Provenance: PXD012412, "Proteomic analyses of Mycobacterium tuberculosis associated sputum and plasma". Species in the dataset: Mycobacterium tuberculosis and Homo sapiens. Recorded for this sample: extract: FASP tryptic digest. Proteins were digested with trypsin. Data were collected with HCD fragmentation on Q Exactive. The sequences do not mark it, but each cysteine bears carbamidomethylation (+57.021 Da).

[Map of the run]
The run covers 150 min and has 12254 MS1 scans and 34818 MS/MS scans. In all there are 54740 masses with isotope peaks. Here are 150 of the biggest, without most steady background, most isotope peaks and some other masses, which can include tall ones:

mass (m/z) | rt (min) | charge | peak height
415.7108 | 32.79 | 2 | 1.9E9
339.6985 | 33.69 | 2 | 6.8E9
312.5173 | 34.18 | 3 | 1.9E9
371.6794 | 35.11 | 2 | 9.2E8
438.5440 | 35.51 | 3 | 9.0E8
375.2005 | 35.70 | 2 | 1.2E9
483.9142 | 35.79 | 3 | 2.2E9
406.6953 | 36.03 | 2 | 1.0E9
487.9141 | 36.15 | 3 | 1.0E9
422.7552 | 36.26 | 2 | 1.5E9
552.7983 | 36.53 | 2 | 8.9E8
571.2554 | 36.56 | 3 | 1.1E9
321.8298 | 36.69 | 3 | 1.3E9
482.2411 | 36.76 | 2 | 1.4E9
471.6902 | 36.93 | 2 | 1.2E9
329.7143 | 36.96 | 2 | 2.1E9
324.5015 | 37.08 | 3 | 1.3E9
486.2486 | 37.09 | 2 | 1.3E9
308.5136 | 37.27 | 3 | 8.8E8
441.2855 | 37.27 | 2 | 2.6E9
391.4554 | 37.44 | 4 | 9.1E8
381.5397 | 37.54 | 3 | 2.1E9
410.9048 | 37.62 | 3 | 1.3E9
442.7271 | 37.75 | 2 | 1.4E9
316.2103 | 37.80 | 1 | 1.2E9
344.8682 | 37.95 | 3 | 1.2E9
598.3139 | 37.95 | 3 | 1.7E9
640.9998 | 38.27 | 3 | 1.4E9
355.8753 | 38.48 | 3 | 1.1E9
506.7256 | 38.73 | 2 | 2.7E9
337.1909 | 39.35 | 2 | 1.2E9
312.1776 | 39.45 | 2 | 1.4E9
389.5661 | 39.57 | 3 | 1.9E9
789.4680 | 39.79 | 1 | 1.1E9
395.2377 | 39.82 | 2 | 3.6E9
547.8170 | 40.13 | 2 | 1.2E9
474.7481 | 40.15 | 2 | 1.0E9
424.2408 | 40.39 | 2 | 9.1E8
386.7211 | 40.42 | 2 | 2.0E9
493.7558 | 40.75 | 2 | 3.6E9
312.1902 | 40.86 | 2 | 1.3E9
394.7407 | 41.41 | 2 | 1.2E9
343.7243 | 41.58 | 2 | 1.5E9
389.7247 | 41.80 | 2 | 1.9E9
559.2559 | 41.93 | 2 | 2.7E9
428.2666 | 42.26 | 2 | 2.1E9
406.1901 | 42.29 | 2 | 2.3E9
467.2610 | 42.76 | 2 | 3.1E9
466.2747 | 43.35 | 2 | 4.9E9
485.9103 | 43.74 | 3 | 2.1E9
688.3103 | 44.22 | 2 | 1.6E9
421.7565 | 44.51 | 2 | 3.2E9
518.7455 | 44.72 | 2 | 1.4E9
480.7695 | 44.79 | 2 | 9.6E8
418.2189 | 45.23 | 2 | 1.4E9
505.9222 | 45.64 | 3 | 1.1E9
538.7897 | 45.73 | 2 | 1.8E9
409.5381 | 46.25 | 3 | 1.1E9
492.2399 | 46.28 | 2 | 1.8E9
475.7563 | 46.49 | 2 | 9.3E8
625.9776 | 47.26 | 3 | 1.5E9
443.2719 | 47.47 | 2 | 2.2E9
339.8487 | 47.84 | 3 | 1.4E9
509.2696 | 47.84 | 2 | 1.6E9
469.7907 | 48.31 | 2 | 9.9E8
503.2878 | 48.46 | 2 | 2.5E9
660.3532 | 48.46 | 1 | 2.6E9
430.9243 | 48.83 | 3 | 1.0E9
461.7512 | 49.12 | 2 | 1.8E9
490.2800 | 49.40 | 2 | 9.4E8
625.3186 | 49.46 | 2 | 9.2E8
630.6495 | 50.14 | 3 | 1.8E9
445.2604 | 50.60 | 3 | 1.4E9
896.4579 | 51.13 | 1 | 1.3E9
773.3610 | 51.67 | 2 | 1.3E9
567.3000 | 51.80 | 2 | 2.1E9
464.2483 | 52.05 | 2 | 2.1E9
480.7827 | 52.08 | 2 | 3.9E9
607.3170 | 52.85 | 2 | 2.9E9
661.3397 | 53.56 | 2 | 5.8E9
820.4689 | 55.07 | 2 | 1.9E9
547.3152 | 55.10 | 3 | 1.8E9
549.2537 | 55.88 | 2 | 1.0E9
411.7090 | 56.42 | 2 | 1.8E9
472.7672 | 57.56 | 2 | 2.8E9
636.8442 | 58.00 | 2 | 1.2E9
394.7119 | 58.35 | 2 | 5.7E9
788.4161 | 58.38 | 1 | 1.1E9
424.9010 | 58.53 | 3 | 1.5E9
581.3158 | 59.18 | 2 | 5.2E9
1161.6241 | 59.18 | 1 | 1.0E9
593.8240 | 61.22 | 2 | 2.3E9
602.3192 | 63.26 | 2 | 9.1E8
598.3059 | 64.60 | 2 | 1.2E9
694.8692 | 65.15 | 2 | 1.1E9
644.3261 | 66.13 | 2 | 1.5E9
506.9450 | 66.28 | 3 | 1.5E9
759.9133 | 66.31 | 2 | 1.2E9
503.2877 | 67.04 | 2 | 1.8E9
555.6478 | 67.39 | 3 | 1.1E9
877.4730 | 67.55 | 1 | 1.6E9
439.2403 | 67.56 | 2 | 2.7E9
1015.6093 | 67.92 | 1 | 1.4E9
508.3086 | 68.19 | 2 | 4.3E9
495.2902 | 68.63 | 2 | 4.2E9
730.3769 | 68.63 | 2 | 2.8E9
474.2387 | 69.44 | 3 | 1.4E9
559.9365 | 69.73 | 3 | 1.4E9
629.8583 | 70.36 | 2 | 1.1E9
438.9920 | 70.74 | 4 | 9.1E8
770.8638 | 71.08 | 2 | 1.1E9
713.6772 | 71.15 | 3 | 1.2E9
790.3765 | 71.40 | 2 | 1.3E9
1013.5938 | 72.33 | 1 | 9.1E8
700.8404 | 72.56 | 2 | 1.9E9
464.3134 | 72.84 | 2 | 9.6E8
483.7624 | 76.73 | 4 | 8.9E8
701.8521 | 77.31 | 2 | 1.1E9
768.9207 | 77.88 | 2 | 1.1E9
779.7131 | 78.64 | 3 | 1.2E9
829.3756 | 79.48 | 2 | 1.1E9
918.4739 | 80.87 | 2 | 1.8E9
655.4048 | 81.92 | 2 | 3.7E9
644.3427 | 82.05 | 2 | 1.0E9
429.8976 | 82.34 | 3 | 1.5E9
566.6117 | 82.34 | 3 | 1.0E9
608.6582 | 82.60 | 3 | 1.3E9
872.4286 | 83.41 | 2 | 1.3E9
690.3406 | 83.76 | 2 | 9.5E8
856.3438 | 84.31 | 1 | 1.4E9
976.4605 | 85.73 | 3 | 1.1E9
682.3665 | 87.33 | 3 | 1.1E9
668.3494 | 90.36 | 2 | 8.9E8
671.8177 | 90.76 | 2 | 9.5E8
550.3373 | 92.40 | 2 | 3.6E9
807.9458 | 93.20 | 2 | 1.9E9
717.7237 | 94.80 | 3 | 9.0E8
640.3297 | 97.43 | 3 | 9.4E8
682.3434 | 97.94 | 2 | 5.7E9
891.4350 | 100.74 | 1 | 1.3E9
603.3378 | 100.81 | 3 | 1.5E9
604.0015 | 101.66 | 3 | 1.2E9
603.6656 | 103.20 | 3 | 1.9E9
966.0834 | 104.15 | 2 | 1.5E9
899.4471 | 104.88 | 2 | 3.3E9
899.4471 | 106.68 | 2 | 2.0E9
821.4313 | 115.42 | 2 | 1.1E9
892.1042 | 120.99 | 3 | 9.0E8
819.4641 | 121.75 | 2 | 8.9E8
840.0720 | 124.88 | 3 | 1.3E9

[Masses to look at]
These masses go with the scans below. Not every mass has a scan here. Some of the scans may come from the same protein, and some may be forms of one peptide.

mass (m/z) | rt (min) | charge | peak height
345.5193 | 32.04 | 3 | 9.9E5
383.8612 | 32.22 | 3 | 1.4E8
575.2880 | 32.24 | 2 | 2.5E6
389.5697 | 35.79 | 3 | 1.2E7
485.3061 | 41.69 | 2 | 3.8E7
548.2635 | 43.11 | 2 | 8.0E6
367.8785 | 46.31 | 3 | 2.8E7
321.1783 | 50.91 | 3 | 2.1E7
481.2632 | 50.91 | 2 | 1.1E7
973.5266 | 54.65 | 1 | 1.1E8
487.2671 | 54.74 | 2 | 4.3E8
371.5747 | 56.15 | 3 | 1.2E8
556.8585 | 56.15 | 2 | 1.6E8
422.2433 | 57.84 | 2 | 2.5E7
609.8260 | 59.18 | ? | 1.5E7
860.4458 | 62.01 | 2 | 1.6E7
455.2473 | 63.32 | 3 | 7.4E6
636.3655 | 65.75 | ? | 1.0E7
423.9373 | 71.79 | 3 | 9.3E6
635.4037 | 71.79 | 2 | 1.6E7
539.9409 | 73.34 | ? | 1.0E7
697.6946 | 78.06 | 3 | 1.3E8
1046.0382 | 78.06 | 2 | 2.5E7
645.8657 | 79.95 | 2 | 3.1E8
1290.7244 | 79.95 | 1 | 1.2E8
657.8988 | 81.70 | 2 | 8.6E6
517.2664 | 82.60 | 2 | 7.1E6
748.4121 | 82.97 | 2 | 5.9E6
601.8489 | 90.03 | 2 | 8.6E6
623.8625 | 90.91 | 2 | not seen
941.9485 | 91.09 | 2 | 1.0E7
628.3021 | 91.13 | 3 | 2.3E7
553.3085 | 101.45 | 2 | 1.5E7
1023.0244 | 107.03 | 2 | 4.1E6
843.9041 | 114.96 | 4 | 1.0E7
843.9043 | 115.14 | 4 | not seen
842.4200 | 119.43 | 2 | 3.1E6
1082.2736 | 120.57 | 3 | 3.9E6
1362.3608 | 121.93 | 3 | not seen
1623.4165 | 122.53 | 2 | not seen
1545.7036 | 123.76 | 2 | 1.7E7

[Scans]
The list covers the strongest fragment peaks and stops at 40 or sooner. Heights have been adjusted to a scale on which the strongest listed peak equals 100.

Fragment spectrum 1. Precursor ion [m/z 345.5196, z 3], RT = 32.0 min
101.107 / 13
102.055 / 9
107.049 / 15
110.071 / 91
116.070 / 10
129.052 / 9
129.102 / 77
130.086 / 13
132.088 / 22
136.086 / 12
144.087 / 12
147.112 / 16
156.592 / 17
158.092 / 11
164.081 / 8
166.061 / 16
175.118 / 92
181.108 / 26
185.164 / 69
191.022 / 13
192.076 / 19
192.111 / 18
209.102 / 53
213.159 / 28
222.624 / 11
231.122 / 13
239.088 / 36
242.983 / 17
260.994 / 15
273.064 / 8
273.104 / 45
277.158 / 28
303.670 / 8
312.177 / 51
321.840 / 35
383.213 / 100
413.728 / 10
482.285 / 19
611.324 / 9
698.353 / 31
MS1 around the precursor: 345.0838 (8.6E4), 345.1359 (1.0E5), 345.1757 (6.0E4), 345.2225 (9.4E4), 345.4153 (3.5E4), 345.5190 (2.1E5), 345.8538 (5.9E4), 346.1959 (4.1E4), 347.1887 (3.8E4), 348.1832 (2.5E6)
Proposed peptide: AHKSEVAHR
Posterior probability: 99%
From: Albumin (ALB, P02768)
Fragment annotation: 101.107 (immonium K), 102.055 (immonium E), 110.071 (immonium H), 156.592 (y2^2), 158.092 (y1-NH3), 175.118 (y1), 181.108 (a2), 192.111 (y3^2), 209.102 (b2), 312.177 (y2), 321.840 (y8^3), 383.213 (y3), 413.728 (y7^2), 482.285 (y4), 611.324 (y5), 698.353 (y6)

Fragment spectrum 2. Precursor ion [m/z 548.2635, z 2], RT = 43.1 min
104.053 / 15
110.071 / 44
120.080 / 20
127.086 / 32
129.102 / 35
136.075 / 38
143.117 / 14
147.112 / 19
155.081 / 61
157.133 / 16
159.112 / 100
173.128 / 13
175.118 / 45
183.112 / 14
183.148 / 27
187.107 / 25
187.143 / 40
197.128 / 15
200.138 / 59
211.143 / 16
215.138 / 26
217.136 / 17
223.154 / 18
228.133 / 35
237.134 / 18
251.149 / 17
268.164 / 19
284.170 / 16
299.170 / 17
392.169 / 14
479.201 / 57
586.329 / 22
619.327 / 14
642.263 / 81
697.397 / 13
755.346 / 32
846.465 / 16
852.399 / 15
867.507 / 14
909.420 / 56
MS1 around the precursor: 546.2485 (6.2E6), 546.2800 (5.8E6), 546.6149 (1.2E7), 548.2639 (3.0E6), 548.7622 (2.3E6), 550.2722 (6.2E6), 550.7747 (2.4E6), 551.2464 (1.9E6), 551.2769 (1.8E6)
Proposed peptide: SVGPLYSGCR
Posterior probability: 99%
From: Mucin-16 (MUC16, Q8WXI7)
Fragment annotation: 136.075 (immonium Y), 159.112 (a2), 175.118 (y1), 187.107 (b2), 268.164 (internal-GPL), 392.169 (y3), 479.201 (y4), 642.263 (y5), 755.346 (y6), 852.399 (y7), 909.420 (y8)

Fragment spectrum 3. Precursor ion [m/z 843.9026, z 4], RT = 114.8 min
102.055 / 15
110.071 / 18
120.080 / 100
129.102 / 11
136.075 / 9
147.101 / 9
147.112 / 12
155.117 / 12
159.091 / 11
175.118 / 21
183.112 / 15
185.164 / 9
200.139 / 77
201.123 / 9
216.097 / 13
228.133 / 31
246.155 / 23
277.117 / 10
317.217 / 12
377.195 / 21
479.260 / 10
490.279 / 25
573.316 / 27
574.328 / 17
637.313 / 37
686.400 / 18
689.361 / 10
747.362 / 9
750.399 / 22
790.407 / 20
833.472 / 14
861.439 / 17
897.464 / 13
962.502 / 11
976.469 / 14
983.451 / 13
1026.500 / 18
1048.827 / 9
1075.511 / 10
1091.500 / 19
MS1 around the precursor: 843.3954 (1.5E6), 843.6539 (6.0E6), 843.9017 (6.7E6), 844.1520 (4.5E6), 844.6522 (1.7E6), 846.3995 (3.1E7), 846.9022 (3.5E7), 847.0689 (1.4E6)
Proposed peptide: NLSQILSDREEIAHN(deam)MQSTLDDATDAWGIK
Posterior probability: 40%
Also possible: NLSQILSDR(cit)EEIAHNMQSTLDDATDAWGIK (15%); NLSQILSDREEIAHNMQSTLDDATDAWGIK with an M+1 precursor (10%); NLSQILSDREEIAHNMQ(deam)STLDDATDAWGIK (5%); something unlisted (30%)
From: Stomatin (STOM, P27105), if the peptide is right
Fragment annotation, assuming the first: 102.055 (immonium E), 110.071 (immonium H), 129.102 (y1-H2O), 147.112 (y1), 159.091 (immonium W), 200.139 (a2), 228.133 (b2), 317.217 (y3), 574.328 (y5), 689.361 (y6), 790.407 (y7), 861.439 (y8), 976.469 (y9), 1091.500 (y10)

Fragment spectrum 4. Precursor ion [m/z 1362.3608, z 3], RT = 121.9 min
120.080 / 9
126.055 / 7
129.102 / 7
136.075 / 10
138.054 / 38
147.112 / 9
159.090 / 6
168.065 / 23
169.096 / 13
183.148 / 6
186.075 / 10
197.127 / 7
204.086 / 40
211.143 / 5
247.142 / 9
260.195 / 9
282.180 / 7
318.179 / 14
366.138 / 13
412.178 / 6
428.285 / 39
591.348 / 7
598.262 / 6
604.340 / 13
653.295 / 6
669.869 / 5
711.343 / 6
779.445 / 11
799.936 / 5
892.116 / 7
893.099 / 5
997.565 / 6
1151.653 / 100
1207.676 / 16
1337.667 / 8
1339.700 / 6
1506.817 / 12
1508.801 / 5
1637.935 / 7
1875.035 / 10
Proposed peptide: EAQTWLTSPNLDNELPAPSWNVLPAPLFTTPGHLLDK with an M+2 precursor
Posterior probability: 50%
Also possible: something unlisted (50%)
From: 2'-5'-oligoadenylate synthase 2 (OAS2, P29728), if the peptide is right
Fragment annotation: 120.080 (immonium F), 129.102 (y1-H2O), 147.112 (y1), 159.090 (immonium W), 412.178 (b4-H2O), 598.262 (b5-H2O), 669.869 (y12^2), 711.343 (b6-H2O), 779.445 (y7), 1506.817 (y14)

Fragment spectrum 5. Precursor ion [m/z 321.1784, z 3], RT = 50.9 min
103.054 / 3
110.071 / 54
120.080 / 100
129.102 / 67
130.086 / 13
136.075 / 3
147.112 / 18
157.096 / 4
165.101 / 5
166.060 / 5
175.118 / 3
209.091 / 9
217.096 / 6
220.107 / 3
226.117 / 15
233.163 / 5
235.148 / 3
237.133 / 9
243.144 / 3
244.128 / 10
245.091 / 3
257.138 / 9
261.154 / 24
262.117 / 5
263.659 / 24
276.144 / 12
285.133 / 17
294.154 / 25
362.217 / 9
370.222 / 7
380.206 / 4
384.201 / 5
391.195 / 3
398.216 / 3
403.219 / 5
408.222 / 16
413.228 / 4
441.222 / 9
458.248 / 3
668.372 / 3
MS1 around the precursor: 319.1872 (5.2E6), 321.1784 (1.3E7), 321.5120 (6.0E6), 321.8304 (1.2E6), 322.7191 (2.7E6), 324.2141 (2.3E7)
Proposed peptide: GVHFIFNK
Posterior probability: 99%
From: NADPH oxidase 2 (CYBB, P04839)
Fragment annotation: 110.071 (immonium H), 120.080 (immonium F), 129.102 (a2), 130.086 (y1-NH3), 147.112 (y1), 157.096 (b2), 237.133 (internal-VH), 243.144 (y2-H2O), 244.128 (y2-NH3), 257.138 (internal-HF-CO), 261.154 (y2), 262.117 (internal-FN), 276.144 (b3-H2O), 285.133 (internal-HF), 294.154 (b3), 384.201 (internal-VHF), 391.195 (y3-NH3), 398.216 (internal-HFI), 403.219 (y6^2), 408.222 (y3), 413.228 (a4), 441.222 (b4), 668.372 (y5)

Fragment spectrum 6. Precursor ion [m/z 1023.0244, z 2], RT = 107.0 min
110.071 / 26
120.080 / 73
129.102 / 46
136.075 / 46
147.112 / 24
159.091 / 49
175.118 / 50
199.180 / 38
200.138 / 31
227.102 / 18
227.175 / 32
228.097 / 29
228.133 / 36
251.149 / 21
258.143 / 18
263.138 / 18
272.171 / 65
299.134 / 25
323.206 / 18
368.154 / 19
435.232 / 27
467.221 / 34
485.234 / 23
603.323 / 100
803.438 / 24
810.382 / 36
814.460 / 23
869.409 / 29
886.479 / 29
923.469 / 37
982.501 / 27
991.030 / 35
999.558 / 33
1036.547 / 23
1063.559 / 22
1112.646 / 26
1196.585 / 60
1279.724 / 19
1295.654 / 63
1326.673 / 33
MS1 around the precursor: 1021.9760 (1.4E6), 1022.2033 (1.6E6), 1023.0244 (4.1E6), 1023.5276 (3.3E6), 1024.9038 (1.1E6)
Proposed peptide: LLFDGDAHLLM(ox)SIPSPFR
Posterior probability: 90%
From: IgGFc-binding protein (FCGBP, Q9Y6R7)
Fragment annotation: 110.071 (immonium H), 120.080 (immonium F), 175.118 (y1), 199.180 (a2), 227.175 (b2), 603.323 (y5), 803.438 (y7), 869.409 (b8), 886.479 (y8-CH4SO), 982.501 (b9), 991.030 (prec-CH4SO^2), 999.558 (y9-CH4SO), 1063.559 (y9), 1112.646 (y10-CH4SO)

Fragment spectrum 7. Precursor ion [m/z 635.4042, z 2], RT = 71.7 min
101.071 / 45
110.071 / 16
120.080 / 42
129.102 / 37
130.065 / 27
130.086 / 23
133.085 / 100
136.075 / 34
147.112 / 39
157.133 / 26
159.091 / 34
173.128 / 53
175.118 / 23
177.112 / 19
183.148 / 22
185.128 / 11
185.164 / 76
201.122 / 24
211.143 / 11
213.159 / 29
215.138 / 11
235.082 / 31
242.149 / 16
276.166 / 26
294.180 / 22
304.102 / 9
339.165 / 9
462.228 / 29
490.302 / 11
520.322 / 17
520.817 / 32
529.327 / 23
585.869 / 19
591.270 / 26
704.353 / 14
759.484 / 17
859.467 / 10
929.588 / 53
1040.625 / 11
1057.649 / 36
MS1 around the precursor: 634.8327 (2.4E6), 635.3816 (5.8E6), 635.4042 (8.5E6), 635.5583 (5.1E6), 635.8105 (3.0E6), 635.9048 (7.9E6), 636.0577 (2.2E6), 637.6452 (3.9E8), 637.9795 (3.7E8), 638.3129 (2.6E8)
Proposed peptide: VLQGLLRPVFK
Posterior probability: 99%
From: Mucin-16 (MUC16, Q8WXI7)
Fragment annotation: 101.071 (immonium Q), 120.080 (immonium F), 129.102 (y1-H2O), 130.086 (y1-NH3), 147.112 (y1), 185.164 (a2), 213.159 (b2), 294.180 (y2), 490.302 (y4), 520.817 (y9-NH3^2), 529.327 (y9^2), 585.869 (y10^2), 759.484 (y6), 929.588 (y8), 1040.625 (y9-NH3), 1057.649 (y9)

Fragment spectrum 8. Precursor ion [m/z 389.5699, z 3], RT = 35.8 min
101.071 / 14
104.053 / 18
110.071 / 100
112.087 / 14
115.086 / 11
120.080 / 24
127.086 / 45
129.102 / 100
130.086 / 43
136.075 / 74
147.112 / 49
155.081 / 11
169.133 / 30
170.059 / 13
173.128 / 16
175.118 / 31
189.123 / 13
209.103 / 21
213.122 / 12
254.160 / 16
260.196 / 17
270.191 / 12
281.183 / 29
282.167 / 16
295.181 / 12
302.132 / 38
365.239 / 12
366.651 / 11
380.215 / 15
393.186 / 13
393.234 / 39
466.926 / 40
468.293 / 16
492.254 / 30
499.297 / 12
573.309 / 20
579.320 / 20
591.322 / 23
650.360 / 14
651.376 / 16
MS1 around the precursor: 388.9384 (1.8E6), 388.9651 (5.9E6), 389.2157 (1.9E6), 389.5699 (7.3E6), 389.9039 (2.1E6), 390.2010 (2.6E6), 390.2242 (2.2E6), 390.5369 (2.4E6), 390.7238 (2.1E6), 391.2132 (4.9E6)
Proposed peptide: RLTQTVAHLK
Posterior probability: 99%
From: Ubiquitin-like protein ISG15 (ISG15, P05161)
Fragment annotation: 101.071 (immonium Q), 110.071 (immonium H), 112.087 (immonium R-NH3), 127.086 (b2-NH3^2), 129.102 (y1-H2O), 130.086 (y1-NH3), 147.112 (y1), 260.196 (y2), 270.191 (b2), 468.293 (y4), 499.297 (b4), 651.376 (y6-NH3)

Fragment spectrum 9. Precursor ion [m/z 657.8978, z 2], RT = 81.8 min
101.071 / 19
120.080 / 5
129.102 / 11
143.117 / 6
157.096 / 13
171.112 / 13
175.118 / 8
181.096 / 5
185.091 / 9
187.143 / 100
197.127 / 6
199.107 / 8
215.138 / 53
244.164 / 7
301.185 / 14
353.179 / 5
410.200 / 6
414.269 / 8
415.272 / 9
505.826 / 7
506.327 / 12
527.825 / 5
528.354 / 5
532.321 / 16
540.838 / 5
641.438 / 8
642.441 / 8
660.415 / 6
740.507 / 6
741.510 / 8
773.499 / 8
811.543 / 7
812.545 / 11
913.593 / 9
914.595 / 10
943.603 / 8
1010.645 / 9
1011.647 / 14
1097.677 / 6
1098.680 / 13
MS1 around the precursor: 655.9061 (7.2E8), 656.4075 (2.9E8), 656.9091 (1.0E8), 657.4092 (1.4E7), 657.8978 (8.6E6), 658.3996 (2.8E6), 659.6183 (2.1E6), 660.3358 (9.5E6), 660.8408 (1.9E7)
Proposed peptide: ELQGLLKPLFR with an M+1 precursor
Posterior probability: 99%
From: Mucin-16 (MUC16, Q8WXI7)
Fragment annotation: 101.071 (immonium Q), 120.080 (immonium F), 175.118 (y1), 215.138 (a2), 353.179 (b3-H2O), 410.200 (b4-H2O), 527.825 (y9-NH3^2), 532.321 (y4), 660.415 (y5), 773.499 (y6), 943.603 (y8)

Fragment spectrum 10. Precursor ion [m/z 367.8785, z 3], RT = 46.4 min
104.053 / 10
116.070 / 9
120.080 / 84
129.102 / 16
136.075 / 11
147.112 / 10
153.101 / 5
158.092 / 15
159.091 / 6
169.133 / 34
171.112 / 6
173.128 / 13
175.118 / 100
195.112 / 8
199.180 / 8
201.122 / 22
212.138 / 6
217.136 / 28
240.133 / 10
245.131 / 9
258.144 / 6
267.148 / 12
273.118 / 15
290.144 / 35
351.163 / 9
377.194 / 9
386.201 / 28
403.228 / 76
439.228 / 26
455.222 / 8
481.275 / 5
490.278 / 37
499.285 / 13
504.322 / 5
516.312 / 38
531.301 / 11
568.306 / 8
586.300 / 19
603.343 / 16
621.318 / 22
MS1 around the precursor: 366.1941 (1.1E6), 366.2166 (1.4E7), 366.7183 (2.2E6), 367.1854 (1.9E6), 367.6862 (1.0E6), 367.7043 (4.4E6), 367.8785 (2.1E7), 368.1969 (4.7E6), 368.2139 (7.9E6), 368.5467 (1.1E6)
Proposed peptide: KEQLSLLDR
Posterior probability: 99%
From: Alpha-1-antichymotrypsin (SERPINA3, P01011)
Fragment annotation: 158.092 (y1-NH3), 173.128 (internal-LS-CO), 175.118 (y1), 201.122 (internal-LS), 240.133 (b2-H2O), 258.144 (b2), 273.118 (y2-NH3), 290.144 (y2), 386.201 (b3), 403.228 (y3), 481.275 (b4-H2O), 499.285 (b4), 516.312 (y4), 568.306 (b5-H2O), 603.343 (y5)

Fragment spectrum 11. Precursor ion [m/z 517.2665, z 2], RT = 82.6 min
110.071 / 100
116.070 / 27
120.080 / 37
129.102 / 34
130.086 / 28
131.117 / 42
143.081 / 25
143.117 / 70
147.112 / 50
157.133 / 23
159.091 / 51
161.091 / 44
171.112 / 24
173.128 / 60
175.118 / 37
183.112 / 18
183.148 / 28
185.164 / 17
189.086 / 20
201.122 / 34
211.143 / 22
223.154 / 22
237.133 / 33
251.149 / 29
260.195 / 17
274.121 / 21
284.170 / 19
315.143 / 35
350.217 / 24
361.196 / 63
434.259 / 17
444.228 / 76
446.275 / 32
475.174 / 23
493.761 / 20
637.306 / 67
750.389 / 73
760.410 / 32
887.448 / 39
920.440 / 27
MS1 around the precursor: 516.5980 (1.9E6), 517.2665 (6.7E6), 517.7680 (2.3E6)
Proposed peptide: ICWQWLK
Posterior probability: 99%
From: 2'-5'-oligoadenylate synthase 2 (OAS2, P29728)
Fragment annotation: 129.102 (y1-H2O), 130.086 (y1-NH3), 147.112 (y1), 159.091 (immonium W), 260.195 (y2), 274.121 (b2), 446.275 (y3), 760.410 (y5), 920.440 (y6)

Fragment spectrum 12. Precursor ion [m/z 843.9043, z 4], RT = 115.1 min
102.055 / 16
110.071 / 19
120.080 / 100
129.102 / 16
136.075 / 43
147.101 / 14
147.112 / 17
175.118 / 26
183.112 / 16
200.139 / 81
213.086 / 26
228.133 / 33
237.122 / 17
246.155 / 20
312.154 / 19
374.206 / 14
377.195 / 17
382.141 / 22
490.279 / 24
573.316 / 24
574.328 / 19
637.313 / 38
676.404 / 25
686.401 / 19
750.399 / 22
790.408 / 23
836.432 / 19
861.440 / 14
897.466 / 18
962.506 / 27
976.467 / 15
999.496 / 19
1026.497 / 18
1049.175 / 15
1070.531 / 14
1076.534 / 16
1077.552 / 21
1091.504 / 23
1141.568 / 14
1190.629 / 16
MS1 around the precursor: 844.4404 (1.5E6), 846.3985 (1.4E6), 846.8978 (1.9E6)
Proposed peptide: NLSQILSDREEIAHNMQSTLDDATDAWGIK with an M+1 precursor
Posterior probability: 35%
Also possible: NLSQILSDREEIAHN(deam)MQSTLDDATDAWGIK (15%); something unlisted (50%)
From: Stomatin (STOM, P27105), if the peptide is right
Fragment annotation, assuming the first: 102.055 (immonium E), 110.071 (immonium H), 129.102 (y1-H2O), 147.112 (y1), 200.139 (a2), 228.133 (b2), 574.328 (y5), 790.408 (y7), 861.440 (y8), 976.467 (y9), 1091.504 (y10)

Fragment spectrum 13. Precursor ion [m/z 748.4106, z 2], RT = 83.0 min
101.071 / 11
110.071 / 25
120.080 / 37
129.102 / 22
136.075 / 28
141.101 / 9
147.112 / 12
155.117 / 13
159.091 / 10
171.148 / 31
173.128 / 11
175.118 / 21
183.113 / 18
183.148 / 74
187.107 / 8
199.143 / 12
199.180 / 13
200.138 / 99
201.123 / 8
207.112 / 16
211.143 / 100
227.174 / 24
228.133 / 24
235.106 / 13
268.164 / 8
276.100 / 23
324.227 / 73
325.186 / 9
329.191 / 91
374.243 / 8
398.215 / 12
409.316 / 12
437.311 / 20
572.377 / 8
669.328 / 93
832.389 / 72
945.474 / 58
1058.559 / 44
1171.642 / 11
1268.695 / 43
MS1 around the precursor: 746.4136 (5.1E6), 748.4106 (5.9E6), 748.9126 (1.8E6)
Proposed peptide: NIPLLLYPQDGPR
Posterior probability: 99%
From: Prosaposin (PSAP, P07602)
Fragment annotation: 101.071 (immonium Q), 136.075 (immonium Y), 175.118 (y1), 183.148 (internal-IP-CO), 199.180 (internal-LL-CO), 200.138 (a2), 211.143 (internal-IP), 227.174 (internal-LL), 228.133 (b2), 324.227 (internal-IPL), 325.186 (b3), 329.191 (y3), 437.311 (internal-IPLL), 669.328 (y6), 832.389 (y7), 945.474 (y8), 1058.559 (y9), 1171.642 (y10), 1268.695 (y11)

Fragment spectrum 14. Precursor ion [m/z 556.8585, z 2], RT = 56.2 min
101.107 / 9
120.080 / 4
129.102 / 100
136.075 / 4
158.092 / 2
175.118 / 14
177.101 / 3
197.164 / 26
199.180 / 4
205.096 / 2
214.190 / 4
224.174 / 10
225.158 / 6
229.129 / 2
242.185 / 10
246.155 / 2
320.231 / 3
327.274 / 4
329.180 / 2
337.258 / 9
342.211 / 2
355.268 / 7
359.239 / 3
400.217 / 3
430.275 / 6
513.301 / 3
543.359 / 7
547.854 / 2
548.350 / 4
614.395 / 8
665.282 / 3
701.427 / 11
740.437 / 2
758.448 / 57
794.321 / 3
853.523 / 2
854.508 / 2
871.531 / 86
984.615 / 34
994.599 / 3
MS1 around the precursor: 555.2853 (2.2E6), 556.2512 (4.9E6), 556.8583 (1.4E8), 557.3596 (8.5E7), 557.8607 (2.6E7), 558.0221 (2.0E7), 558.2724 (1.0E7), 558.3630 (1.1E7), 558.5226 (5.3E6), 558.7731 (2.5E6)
Proposed peptide: KLLGSALALAR
Posterior probability: 99%
From: NADPH oxidase 2 (CYBB, P04839)
Fragment annotation: 101.107 (a1), 158.092 (y1-NH3), 175.118 (y1), 214.190 (a2), 224.174 (b2-H2O), 225.158 (b2-NH3), 229.129 (y2-NH3), 242.185 (b2), 246.155 (y2), 327.274 (a3), 329.180 (internal-LGSA), 337.258 (b3-H2O), 342.211 (y3-NH3), 355.268 (b3), 359.239 (y3), 430.275 (y4), 543.359 (y5), 547.854 (prec-H2O^2), 548.350 (prec-NH3^2), 614.395 (y6), 701.427 (y7), 740.437 (y8-H2O), 758.448 (y8), 853.523 (y9-H2O), 854.508 (y9-NH3), 871.531 (y9), 984.615 (y10)

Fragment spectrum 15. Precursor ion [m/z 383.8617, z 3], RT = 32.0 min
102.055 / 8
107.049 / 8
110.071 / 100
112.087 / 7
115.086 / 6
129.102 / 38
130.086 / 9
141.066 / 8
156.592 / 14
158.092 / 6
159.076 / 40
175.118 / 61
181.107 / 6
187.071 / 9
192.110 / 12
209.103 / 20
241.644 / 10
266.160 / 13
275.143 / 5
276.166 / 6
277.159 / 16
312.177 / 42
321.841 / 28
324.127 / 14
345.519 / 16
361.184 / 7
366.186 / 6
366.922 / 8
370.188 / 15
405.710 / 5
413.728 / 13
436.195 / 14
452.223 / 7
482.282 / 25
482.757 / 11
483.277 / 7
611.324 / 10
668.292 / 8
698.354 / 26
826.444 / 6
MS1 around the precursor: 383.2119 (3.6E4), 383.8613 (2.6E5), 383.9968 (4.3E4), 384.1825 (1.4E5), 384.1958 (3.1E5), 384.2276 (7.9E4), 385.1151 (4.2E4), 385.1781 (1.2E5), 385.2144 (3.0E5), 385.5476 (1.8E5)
Against scan 1, this peptide measures about 115.03 Da heavier. Recurring here: scan 1's y2, y2^2, y3^2, y4, y5, y6, y7^2 and y8^3. Shifted by that mass: scan 1's b2 to 324.127 (b3 here).
Proposed peptide: DAHKSEVAHR
Posterior probability: 99%
From: Albumin (ALB, P02768)
Fragment annotation: 102.055 (immonium E), 110.071 (immonium H), 112.087 (immonium R-NH3), 156.592 (y2^2), 158.092 (y1-NH3), 159.076 (a2), 175.118 (y1), 181.107 (internal-AH-CO), 187.071 (b2), 192.110 (y3^2), 209.103 (internal-AH), 241.644 (y4^2), 266.160 (internal-HK), 312.177 (y2), 321.841 (y8^3), 324.127 (b3), 345.519 (y9^3), 366.186 (y3-NH3), 413.728 (y7^2), 452.223 (b4), 482.282 (y4), 611.324 (y5), 668.292 (b6), 698.354 (y6), 826.444 (y7)

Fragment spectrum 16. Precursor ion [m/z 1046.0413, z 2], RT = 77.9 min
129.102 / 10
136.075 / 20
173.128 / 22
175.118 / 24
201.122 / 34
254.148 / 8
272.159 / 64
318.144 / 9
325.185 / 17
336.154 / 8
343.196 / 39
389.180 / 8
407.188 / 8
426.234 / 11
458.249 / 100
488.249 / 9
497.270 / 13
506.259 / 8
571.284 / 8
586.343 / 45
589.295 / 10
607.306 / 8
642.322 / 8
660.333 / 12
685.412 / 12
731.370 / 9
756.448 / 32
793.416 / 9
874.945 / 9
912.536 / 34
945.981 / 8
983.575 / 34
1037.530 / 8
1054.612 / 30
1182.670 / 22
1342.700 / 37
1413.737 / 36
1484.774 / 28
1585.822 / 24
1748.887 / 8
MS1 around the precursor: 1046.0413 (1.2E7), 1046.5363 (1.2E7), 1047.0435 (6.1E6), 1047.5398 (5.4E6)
Proposed peptide: SLAAYTAACQAAGVAVKPWR
Posterior probability: 99%
From: IgGFc-binding protein (FCGBP, Q9Y6R7)
Fragment annotation: 136.075 (immonium Y), 173.128 (a2), 175.118 (y1), 201.122 (b2), 254.148 (b3-H2O), 272.159 (b3), 318.144 (internal-AYT-H2O), 325.185 (b4-H2O), 336.154 (internal-AYT), 343.196 (b4), 407.188 (internal-AAYT), 458.249 (y3), 488.249 (b5-H2O), 506.259 (b5), 586.343 (y4), 589.295 (b6-H2O), 607.306 (b6), 660.333 (b7-H2O), 685.412 (y5), 731.370 (b8-H2O), 756.448 (y6), 793.416 (y15^2), 874.945 (y16^2), 912.536 (y8), 945.981 (y18^2), 983.575 (y9), 1037.530 (prec-NH3^2), 1054.612 (y10), 1182.670 (y11), 1342.700 (y12), 1413.737 (y13), 1484.774 (y14), 1585.822 (y15), 1748.887 (y16)

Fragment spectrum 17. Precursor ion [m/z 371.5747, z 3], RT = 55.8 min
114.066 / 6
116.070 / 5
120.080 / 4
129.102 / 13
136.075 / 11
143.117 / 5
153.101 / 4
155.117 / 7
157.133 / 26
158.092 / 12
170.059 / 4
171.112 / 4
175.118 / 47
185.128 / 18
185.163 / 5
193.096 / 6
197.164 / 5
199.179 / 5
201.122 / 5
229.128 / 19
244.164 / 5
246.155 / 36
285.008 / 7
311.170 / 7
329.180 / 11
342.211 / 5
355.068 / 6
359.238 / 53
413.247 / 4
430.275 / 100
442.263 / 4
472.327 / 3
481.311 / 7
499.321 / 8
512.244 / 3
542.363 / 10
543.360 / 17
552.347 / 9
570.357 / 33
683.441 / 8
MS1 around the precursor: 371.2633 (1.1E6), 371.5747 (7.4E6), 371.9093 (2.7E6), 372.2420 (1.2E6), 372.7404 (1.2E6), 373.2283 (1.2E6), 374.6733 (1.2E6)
The same neutral mass as scan 14, in a different charge state and at about the same time. Recurring here: scan 14's y1, y2, y3, y4 and y5.
Proposed peptide: KLLGSALALAR
Posterior probability: 99%
From: NADPH oxidase 2 (CYBB, P04839)
Fragment annotation: 143.117 (internal-LG-CO), 157.133 (internal-AL-CO), 158.092 (y1-NH3), 171.112 (internal-LG), 175.118 (y1), 185.128 (internal-AL), 229.128 (y2-NH3), 246.155 (y2), 329.180 (internal-LGSA), 342.211 (y3-NH3), 359.238 (y3), 413.247 (y4-NH3), 430.275 (y4), 481.311 (b5-H2O), 499.321 (b5), 542.363 (a6), 543.360 (y5), 552.347 (b6-H2O), 570.357 (b6), 683.441 (b7)

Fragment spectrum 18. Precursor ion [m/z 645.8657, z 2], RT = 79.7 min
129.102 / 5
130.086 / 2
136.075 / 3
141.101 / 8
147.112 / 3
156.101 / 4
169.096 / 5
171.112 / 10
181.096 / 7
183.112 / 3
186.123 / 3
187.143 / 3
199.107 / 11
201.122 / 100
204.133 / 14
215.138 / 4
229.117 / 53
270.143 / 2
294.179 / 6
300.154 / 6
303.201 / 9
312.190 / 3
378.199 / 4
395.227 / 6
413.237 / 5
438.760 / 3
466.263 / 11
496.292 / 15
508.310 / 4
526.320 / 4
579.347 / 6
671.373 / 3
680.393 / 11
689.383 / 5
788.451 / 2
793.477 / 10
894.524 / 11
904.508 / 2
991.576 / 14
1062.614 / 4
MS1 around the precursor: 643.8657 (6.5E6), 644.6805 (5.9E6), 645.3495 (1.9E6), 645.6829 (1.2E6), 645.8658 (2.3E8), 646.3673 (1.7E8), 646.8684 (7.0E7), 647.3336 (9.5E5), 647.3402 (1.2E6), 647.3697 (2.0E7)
Proposed peptide: DIAPTLTLYVGK
Posterior probability: 99%
From: Haptoglobin (HP, P00738) (or a close relative)
Fragment annotation: 129.102 (y1-H2O), 130.086 (y1-NH3), 136.075 (immonium Y), 141.101 (internal-AP-CO), 147.112 (y1), 169.096 (internal-AP), 171.112 (internal-PT-CO), 181.096 (internal-PT-H2O), 186.123 (y2-H2O), 187.143 (internal-TL-CO), 199.107 (internal-PT), 201.122 (a2), 204.133 (y2), 215.138 (internal-TL), 229.117 (b2), 270.143 (internal-APT), 294.179 (internal-PTL-H2O), 300.154 (b3), 303.201 (y3), 312.190 (internal-PTL), 378.199 (internal-TLY), 413.237 (internal-PTLT), 438.760 (y8-H2O^2), 466.263 (y4), 496.292 (y9^2), 526.320 (internal-PTLTL), 579.347 (y5), 680.393 (y6), 689.383 (internal-PTLTLY), 793.477 (y7), 894.524 (y8), 991.576 (y9), 1062.614 (y10)

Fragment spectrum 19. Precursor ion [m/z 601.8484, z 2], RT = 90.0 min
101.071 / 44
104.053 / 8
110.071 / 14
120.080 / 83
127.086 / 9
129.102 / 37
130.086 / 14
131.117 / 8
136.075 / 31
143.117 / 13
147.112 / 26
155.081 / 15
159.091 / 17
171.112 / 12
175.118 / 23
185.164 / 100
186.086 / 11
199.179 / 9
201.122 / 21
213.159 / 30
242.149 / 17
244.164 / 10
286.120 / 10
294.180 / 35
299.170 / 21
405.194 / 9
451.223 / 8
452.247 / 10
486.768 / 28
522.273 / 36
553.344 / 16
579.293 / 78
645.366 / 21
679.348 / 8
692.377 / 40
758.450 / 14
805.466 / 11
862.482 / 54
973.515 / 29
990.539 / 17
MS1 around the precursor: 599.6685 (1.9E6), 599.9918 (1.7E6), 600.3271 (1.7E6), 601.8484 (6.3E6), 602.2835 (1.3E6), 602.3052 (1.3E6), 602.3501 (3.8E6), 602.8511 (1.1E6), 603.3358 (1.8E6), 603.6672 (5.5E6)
Proposed peptide: VLQGLLGPMFK
Posterior probability: 99%
From: Mucin-16 (MUC16, Q8WXI7)
Fragment annotation: 101.071 (immonium Q), 104.053 (immonium M), 120.080 (immonium F), 127.086 (internal-GP-CO), 129.102 (y1-H2O), 130.086 (y1-NH3), 143.117 (internal-GL-CO), 147.112 (y1), 155.081 (internal-GP), 171.112 (internal-GL), 185.164 (a2), 186.086 (internal-QG), 213.159 (b2), 242.149 (internal-LQ), 286.120 (internal-GPM), 294.180 (y2), 299.170 (internal-LQG), 522.273 (y4), 579.293 (y5), 692.377 (y6), 805.466 (y7), 862.482 (y8), 973.515 (y9-NH3), 990.539 (y9)

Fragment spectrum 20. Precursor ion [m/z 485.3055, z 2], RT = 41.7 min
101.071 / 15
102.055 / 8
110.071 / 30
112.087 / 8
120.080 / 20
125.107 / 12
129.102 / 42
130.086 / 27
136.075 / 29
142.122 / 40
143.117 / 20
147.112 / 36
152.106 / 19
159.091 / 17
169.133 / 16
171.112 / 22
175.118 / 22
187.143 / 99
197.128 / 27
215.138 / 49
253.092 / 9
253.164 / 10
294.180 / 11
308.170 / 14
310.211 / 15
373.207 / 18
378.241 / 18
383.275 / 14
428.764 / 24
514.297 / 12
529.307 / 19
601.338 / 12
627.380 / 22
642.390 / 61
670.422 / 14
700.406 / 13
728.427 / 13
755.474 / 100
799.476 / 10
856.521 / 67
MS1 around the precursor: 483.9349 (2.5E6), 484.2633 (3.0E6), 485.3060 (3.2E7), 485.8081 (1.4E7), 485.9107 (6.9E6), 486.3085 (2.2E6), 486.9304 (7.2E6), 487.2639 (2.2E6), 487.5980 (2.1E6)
Proposed peptide: LTLLRPEK
Posterior probability: 99%
From: Mucin-16 (MUC16, Q8WXI7)
Fragment annotation: 102.055 (immonium E), 112.087 (immonium R-NH3), 129.102 (y1-H2O), 130.086 (y1-NH3), 147.112 (y1), 187.143 (a2), 197.128 (b2-H2O), 215.138 (b2), 310.211 (b3-H2O), 373.207 (y3), 378.241 (y6^2), 383.275 (internal-LLR), 428.764 (y7^2), 529.307 (y4), 642.390 (y5), 755.474 (y6), 856.521 (y7)

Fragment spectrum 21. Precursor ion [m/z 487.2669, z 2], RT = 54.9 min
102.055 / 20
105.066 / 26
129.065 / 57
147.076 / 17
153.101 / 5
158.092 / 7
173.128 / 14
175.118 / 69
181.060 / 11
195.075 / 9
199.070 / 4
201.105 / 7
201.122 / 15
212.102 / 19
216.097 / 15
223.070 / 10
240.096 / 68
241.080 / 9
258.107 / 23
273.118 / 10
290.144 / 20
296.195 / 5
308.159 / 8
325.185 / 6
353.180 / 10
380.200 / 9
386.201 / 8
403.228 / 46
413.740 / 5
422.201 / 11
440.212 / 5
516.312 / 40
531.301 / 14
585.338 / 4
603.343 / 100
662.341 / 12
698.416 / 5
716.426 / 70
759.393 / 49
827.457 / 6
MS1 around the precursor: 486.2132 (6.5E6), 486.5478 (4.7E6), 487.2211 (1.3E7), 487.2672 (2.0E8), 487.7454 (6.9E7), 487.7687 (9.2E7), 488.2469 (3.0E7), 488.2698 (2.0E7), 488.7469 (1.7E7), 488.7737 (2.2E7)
Against scan 10, the neutral mass is about 128.09 Da lighter. Shared peaks include that scan's y1, y2, y3, y4 and y5. Shifted by that mass: that scan's b3 to 258.107 (b2 here).
Proposed peptide: EQLSLLDR
Posterior probability: 99%
From: Alpha-1-antichymotrypsin (SERPINA3, P01011)
Fragment annotation: 102.055 (a1), 158.092 (y1-NH3), 173.128 (internal-LS-CO), 175.118 (y1), 201.122 (internal-LS), 240.096 (b2-H2O), 241.080 (b2-NH3), 258.107 (b2), 273.118 (y2-NH3), 290.144 (y2), 353.180 (b3-H2O), 386.201 (y3-NH3), 403.228 (y3), 413.740 (y7-H2O^2), 440.212 (b4-H2O), 516.312 (y4), 585.338 (y5-H2O), 603.343 (y5), 698.416 (y6-H2O), 716.426 (y6), 827.457 (y7-NH3)

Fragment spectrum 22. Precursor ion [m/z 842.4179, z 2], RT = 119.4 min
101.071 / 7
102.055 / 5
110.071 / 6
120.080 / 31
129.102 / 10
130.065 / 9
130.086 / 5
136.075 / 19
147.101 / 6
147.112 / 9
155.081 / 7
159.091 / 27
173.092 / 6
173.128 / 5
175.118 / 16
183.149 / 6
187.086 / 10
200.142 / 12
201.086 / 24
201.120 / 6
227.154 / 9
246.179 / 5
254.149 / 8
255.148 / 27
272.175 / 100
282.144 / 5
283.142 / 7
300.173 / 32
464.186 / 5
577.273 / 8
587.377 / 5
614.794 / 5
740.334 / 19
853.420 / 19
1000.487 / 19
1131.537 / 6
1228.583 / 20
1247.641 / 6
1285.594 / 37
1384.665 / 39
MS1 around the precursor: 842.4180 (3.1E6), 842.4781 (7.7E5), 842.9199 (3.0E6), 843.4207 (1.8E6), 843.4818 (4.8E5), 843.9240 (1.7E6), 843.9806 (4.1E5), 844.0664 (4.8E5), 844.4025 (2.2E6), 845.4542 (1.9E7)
Proposed peptide: WIVGPMFLYLCER
Posterior probability: 99%
From: NADPH oxidase 2 (CYBB, P04839)
Fragment annotation: 102.055 (immonium E), 120.080 (immonium F), 136.075 (immonium Y), 155.081 (internal-GP), 159.091 (immonium W), 175.118 (y1), 254.149 (internal-VGP), 272.175 (a2), 300.173 (b2), 464.186 (y3), 577.273 (y4), 614.794 (y9^2), 740.334 (y5), 853.420 (y6), 1000.487 (y7), 1131.537 (y8), 1228.583 (y9), 1285.594 (y10), 1384.665 (y11)

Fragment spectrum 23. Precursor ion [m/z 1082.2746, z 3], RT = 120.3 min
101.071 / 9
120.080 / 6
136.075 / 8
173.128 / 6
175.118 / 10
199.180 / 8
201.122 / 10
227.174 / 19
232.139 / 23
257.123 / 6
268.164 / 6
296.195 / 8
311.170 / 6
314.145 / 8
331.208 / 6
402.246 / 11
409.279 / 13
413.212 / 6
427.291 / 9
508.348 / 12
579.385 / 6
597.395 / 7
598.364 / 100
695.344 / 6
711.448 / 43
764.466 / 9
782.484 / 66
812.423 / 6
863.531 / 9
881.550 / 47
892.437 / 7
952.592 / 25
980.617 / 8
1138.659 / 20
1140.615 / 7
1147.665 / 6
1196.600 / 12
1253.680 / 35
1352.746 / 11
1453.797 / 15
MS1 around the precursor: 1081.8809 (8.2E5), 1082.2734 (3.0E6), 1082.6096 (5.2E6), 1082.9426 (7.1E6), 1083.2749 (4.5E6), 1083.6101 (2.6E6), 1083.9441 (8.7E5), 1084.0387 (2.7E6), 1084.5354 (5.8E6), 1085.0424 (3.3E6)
Proposed peptide: LLVTVAGQVVSLAQGQQVTVDGEAVALPVAVGR
Posterior probability: 99%
From: IgGFc-binding protein (FCGBP, Q9Y6R7)
Fragment annotation: 101.071 (immonium Q), 173.128 (internal-VT-CO), 175.118 (y1), 199.180 (a2), 201.122 (internal-VT), 227.174 (b2), 232.139 (y2), 257.123 (internal-QQ), 268.164 (internal-PVA), 314.145 (internal-QGQ), 331.208 (y3), 402.246 (y4), 409.279 (b4-H2O), 413.212 (internal-GQQV), 427.291 (b4), 508.348 (b5-H2O), 579.385 (b6-H2O), 597.395 (b6), 598.364 (y6), 711.448 (y7), 764.466 (b8-H2O), 863.531 (b9-H2O), 881.550 (b9), 952.592 (y10), 980.617 (b10), 1138.659 (y12), 1253.680 (y13), 1352.746 (y14), 1453.797 (y15)

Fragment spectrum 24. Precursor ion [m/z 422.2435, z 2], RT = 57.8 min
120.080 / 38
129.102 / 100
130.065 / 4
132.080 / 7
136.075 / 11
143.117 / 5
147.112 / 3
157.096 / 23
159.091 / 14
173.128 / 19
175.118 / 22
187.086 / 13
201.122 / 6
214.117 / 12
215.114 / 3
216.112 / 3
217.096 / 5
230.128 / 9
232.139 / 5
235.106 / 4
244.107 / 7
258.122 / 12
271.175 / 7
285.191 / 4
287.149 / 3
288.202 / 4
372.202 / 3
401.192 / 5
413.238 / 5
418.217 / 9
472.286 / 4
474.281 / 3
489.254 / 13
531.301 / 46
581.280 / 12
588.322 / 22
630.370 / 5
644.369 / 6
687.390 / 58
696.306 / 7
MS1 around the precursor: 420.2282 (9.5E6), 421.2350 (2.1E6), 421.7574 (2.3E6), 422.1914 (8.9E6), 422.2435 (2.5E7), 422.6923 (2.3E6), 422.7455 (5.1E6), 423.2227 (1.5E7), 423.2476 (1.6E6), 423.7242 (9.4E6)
Proposed peptide: GVGVGWLR
Posterior probability: 50%
Also possible: GVGVGWIR (50%)
From: Conserved protein (Rv3079c, I6XG43, Mycobacterium tuberculosis)
Fragment annotation, assuming the first: 129.102 (a2), 157.096 (b2), 159.091 (immonium W), 175.118 (y1), 214.117 (b3), 216.112 (internal-GW-CO), 244.107 (internal-GW), 271.175 (y2-NH3), 288.202 (y2), 413.238 (prec-H2O^2), 474.281 (y3), 531.301 (y4), 630.370 (y5), 687.390 (y6)

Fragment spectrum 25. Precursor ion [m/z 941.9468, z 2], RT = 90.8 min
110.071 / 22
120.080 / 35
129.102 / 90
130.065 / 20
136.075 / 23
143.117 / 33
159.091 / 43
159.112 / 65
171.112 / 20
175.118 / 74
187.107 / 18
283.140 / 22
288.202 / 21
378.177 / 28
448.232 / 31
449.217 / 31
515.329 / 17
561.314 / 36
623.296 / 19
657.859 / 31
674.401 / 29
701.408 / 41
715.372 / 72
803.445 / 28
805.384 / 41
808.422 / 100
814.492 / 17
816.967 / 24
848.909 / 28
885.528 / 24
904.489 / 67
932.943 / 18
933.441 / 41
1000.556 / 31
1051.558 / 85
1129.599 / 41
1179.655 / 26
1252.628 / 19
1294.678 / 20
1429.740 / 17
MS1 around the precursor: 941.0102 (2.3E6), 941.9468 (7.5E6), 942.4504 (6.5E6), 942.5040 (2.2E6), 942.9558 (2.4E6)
Proposed peptide: WGTDEDKFTEILCLR
Posterior probability: 99%
From: Annexin A3 (ANXA3, P12429)
Fragment annotation: 120.080 (immonium F), 159.091 (immonium W), 175.118 (y1), 288.202 (y2), 448.232 (y3), 561.314 (y4), 674.401 (y5), 803.445 (y6), 848.909 (y14^2), 904.489 (y7), 932.943 (prec-H2O^2), 933.441 (prec-NH3^2), 1051.558 (y8), 1179.655 (y9), 1294.678 (y10)

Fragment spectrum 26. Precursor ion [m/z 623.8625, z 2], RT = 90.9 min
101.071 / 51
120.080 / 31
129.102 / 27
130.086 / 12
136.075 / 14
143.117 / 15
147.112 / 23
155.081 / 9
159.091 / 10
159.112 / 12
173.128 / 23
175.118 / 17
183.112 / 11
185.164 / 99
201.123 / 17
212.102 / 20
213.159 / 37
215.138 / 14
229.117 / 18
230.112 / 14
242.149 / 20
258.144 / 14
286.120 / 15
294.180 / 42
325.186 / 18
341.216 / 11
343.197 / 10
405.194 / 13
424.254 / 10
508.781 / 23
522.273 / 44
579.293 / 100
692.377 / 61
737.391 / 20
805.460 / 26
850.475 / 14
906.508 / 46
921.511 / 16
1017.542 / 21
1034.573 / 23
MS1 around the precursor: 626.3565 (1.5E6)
Proposed peptide: VLQTLLGPMFK
Posterior probability: 99%
From: Mucin-16 (MUC16, Q8WXI7)
Fragment annotation: 101.071 (immonium Q), 120.080 (immonium F), 129.102 (y1-H2O), 130.086 (y1-NH3), 147.112 (y1), 155.081 (internal-GP), 185.164 (a2), 212.102 (internal-QT-H2O), 213.159 (b2), 215.138 (internal-TL), 230.112 (internal-QT), 242.149 (internal-LQ), 286.120 (internal-GPM), 294.180 (y2), 325.186 (internal-LQT-H2O), 341.216 (b3), 343.197 (internal-LQT), 424.254 (b4-H2O), 508.781 (y9-H2O^2), 522.273 (y4), 579.293 (y5), 692.377 (y6), 805.460 (y7), 906.508 (y8), 1017.542 (y9-NH3), 1034.573 (y9)

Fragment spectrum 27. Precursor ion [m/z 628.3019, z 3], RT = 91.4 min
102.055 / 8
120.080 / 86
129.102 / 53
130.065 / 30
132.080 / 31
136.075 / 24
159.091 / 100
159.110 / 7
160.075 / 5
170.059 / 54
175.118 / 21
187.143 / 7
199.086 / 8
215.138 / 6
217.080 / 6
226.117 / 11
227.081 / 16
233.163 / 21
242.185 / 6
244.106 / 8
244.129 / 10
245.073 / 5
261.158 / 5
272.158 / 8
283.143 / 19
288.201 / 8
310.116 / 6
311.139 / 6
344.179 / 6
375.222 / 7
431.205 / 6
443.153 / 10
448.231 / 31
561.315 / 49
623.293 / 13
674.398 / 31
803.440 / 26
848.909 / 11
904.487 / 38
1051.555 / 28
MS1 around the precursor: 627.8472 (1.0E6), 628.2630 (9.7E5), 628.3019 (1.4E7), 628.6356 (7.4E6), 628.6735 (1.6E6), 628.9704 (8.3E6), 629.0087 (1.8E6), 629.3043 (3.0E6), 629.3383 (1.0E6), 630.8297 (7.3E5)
Same neutral mass as scan 25, in a different charge state. Shared peaks include that scan's y2, y3, y4, y5, y6, y7, y8 and y14^2.
Proposed peptide: WGTDEDKFTEILCLR
Posterior probability: 99%
From: Annexin A3 (ANXA3, P12429)
Fragment annotation: 102.055 (immonium E), 120.080 (immonium F), 159.091 (immonium W), 175.118 (y1), 217.080 (internal-TD), 244.106 (b2), 244.129 (internal-DK), 288.201 (y2), 344.179 (internal-TEI), 431.205 (y3-NH3), 448.231 (y3), 561.315 (y4), 674.398 (y5), 803.440 (y6), 848.909 (y14^2), 904.487 (y7), 1051.555 (y8)

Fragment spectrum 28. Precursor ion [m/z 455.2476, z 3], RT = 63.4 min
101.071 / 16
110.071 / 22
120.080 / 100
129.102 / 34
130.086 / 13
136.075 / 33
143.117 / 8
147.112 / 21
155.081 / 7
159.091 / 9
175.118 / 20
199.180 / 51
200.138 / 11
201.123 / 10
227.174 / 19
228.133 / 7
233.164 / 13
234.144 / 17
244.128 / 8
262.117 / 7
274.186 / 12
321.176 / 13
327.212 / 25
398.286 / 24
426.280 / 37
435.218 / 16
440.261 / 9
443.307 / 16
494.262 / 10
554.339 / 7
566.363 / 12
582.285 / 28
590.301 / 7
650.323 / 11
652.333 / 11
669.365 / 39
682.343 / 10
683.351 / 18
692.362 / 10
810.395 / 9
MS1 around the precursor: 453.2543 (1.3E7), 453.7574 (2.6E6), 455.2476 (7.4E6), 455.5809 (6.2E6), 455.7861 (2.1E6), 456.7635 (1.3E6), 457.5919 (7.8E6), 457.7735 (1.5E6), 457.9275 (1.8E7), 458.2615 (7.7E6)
Proposed peptide: RLGVQDLFNSSK
Posterior probability: 99%
From: Leukocyte elastase inhibitor (SERPINB1, P30740)
Fragment annotation: 101.071 (immonium Q), 120.080 (immonium F), 129.102 (y1-H2O), 130.086 (y1-NH3), 147.112 (y1), 200.138 (internal-VQ-CO), 228.133 (internal-VQ), 234.144 (y2), 262.117 (internal-FN), 321.176 (y3), 327.212 (b3), 398.286 (a4), 426.280 (b4), 435.218 (y4), 554.339 (b5), 582.285 (y5), 652.333 (b6-NH3), 669.365 (b6), 810.395 (y7)

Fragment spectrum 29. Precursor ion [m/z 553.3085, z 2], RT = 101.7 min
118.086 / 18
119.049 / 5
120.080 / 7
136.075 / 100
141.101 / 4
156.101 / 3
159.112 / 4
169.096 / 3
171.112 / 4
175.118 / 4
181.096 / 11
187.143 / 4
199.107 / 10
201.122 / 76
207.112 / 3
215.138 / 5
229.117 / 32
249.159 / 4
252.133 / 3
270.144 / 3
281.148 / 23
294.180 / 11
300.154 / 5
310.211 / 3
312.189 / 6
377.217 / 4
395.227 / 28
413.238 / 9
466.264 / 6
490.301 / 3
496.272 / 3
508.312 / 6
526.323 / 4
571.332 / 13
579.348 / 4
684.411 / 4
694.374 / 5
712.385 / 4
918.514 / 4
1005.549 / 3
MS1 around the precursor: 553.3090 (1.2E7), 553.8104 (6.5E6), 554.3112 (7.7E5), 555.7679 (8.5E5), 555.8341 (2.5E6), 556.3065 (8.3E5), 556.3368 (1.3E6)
Compared with scan 18, this peptide measures about 185.11 Da lighter. The peaks in common include scan 18's b2 and b3. Moved by the same mass: scan 18's y3 to 118.086 (y1 here), y4 to 281.148 (y2 here).
Proposed peptide: DIAPTLTLYV
Posterior probability: 99%
From: Haptoglobin (HP, P00738) (or a close relative)
Fragment annotation: 118.086 (y1), 136.075 (immonium Y), 141.101 (internal-AP-CO), 169.096 (internal-AP), 171.112 (internal-PT-CO), 181.096 (internal-PT-H2O), 187.143 (internal-TL-CO), 199.107 (internal-PT), 201.122 (a2), 215.138 (internal-TL), 229.117 (b2), 252.133 (internal-APT-H2O), 270.144 (internal-APT), 281.148 (y2), 294.180 (internal-PTL-H2O), 300.154 (b3), 312.189 (internal-PTL), 413.238 (internal-PTLT), 526.323 (internal-PTLTL), 694.374 (b7-H2O), 712.385 (b7)

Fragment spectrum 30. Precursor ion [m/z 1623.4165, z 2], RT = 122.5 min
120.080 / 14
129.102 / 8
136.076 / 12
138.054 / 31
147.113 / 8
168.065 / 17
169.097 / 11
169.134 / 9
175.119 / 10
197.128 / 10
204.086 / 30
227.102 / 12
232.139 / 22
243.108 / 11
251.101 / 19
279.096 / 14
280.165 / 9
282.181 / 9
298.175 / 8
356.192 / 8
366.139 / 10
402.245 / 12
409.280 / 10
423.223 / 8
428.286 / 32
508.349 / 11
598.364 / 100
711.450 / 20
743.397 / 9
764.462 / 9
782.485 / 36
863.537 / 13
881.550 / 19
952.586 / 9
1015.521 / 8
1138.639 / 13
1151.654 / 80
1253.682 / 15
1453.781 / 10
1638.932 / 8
Proposed peptide: LLVTVAGQVVSLAQGQQVTVDGEAVALPVAVGR with an M+1 precursor
Posterior probability: 90%
From: IgGFc-binding protein (FCGBP, Q9Y6R7)
Fragment annotation: 169.134 (internal-PV-CO), 175.119 (y1), 197.128 (internal-PV), 232.139 (y2), 282.181 (internal-ALP), 356.192 (internal-QQV), 402.245 (y4), 409.280 (b4-H2O), 508.349 (b5-H2O), 598.364 (y6), 711.450 (y7), 764.462 (b8-H2O), 782.485 (b8), 863.537 (b9-H2O), 881.550 (b9), 952.586 (y10), 1138.639 (y12), 1253.682 (y13), 1453.781 (y15)

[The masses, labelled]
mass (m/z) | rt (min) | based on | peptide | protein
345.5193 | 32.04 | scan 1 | AHKSEVAHR | ALB
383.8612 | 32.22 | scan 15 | DAHKSEVAHR | ALB
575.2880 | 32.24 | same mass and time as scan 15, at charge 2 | DAHKSEVAHR | ALB
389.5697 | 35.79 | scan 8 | RLTQTVAHLK | ISG15
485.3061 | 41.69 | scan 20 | LTLLRPEK | MUC16
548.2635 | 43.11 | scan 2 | SVGPLYSGCR | MUC16
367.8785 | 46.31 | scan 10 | KEQLSLLDR | SERPINA3
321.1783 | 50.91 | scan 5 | GVHFIFNK | CYBB
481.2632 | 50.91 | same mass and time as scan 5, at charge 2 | GVHFIFNK | CYBB
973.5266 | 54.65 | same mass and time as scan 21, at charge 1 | EQLSLLDR | SERPINA3
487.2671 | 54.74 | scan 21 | EQLSLLDR | SERPINA3
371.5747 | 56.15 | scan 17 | KLLGSALALAR | CYBB
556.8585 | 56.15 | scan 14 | KLLGSALALAR | CYBB
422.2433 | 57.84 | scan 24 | GVGVGWLR (I or L uncertain) | Conserved protein (I6XG43)
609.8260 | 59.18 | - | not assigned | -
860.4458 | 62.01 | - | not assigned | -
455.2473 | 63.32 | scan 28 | RLGVQDLFNSSK | SERPINB1
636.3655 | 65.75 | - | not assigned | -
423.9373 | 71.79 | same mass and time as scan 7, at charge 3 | VLQGLLRPVFK | MUC16
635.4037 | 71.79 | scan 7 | VLQGLLRPVFK | MUC16
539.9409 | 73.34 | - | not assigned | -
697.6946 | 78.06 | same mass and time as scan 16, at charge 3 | SLAAYTAACQAAGVAVKPWR | FCGBP
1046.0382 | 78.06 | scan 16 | SLAAYTAACQAAGVAVKPWR | FCGBP
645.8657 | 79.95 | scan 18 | DIAPTLTLYVGK | HP (or a close relative)
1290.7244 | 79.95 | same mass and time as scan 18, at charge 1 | DIAPTLTLYVGK | HP (or a close relative)
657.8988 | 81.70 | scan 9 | ELQGLLKPLFR with an M+1 precursor | MUC16
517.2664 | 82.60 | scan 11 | ICWQWLK | OAS2
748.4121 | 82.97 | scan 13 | NIPLLLYPQDGPR | PSAP
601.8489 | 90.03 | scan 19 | VLQGLLGPMFK | MUC16
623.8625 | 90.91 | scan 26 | VLQTLLGPMFK | MUC16
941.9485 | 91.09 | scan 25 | WGTDEDKFTEILCLR | ANXA3
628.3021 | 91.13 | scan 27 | WGTDEDKFTEILCLR | ANXA3
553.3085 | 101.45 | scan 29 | DIAPTLTLYV | HP (or a close relative)
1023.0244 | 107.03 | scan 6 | LLFDGDAHLLM(ox)SIPSPFR | FCGBP
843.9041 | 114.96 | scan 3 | NLSQILSDREEIAHN(deam)MQSTLDDATDAWGIK (only a guess) | STOM, if the peptide is right
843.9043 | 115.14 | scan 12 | NLSQILSDREEIAHNMQSTLDDATDAWGIK with an M+1 precursor (only a guess) | STOM, if the peptide is right
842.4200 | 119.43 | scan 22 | WIVGPMFLYLCER | CYBB
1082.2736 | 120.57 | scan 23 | LLVTVAGQVVSLAQGQQVTVDGEAVALPVAVGR | FCGBP
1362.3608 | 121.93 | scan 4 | EAQTWLTSPNLDNELPAPSWNVLPAPLFTTPGHLLDK with an M+2 precursor (uncertain) | OAS2, if the peptide is right
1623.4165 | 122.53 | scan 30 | LLVTVAGQVVSLAQGQQVTVDGEAVALPVAVGR with an M+1 precursor | FCGBP
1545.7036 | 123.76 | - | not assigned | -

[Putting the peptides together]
- Scans 1 and 15: 2 peptides of Albumin (ALB, P02768). These scans cover residues 25-34 of its 609 residues.
- Scans 2, 7, 9, 19, 20 and 26: 6 peptides of Mucin-16 (MUC16, Q8WXI7). These scans cover residues 12105-12115, 12274-12291, 12575-12585, 12886-12896 and 13510-13520 of its 14507 residues.
- Scans 5, 14, 17 and 22: 3 peptides of NADPH oxidase 2 (CYBB, P04839). These scans cover residues 44-54, 272-284 and 560-567 of its 570 residues.
- Scans 6, 16, 23 and 30: 3 peptides of IgGFc-binding protein (FCGBP, Q9Y6R7). These scans cover residues 4910-4942, 4962-4979 and 5093-5112 of its 5405 residues.
- Scans 10 and 21: 2 peptides of Alpha-1-antichymotrypsin (SERPINA3, P01011). These scans cover residues 144-152 of its 423 residues.
- Scans 18 and 29: 2 peptides of Haptoglobin (HP, P00738). These scans cover residues 216-227 of its 406 residues. Each could also come from a close relative.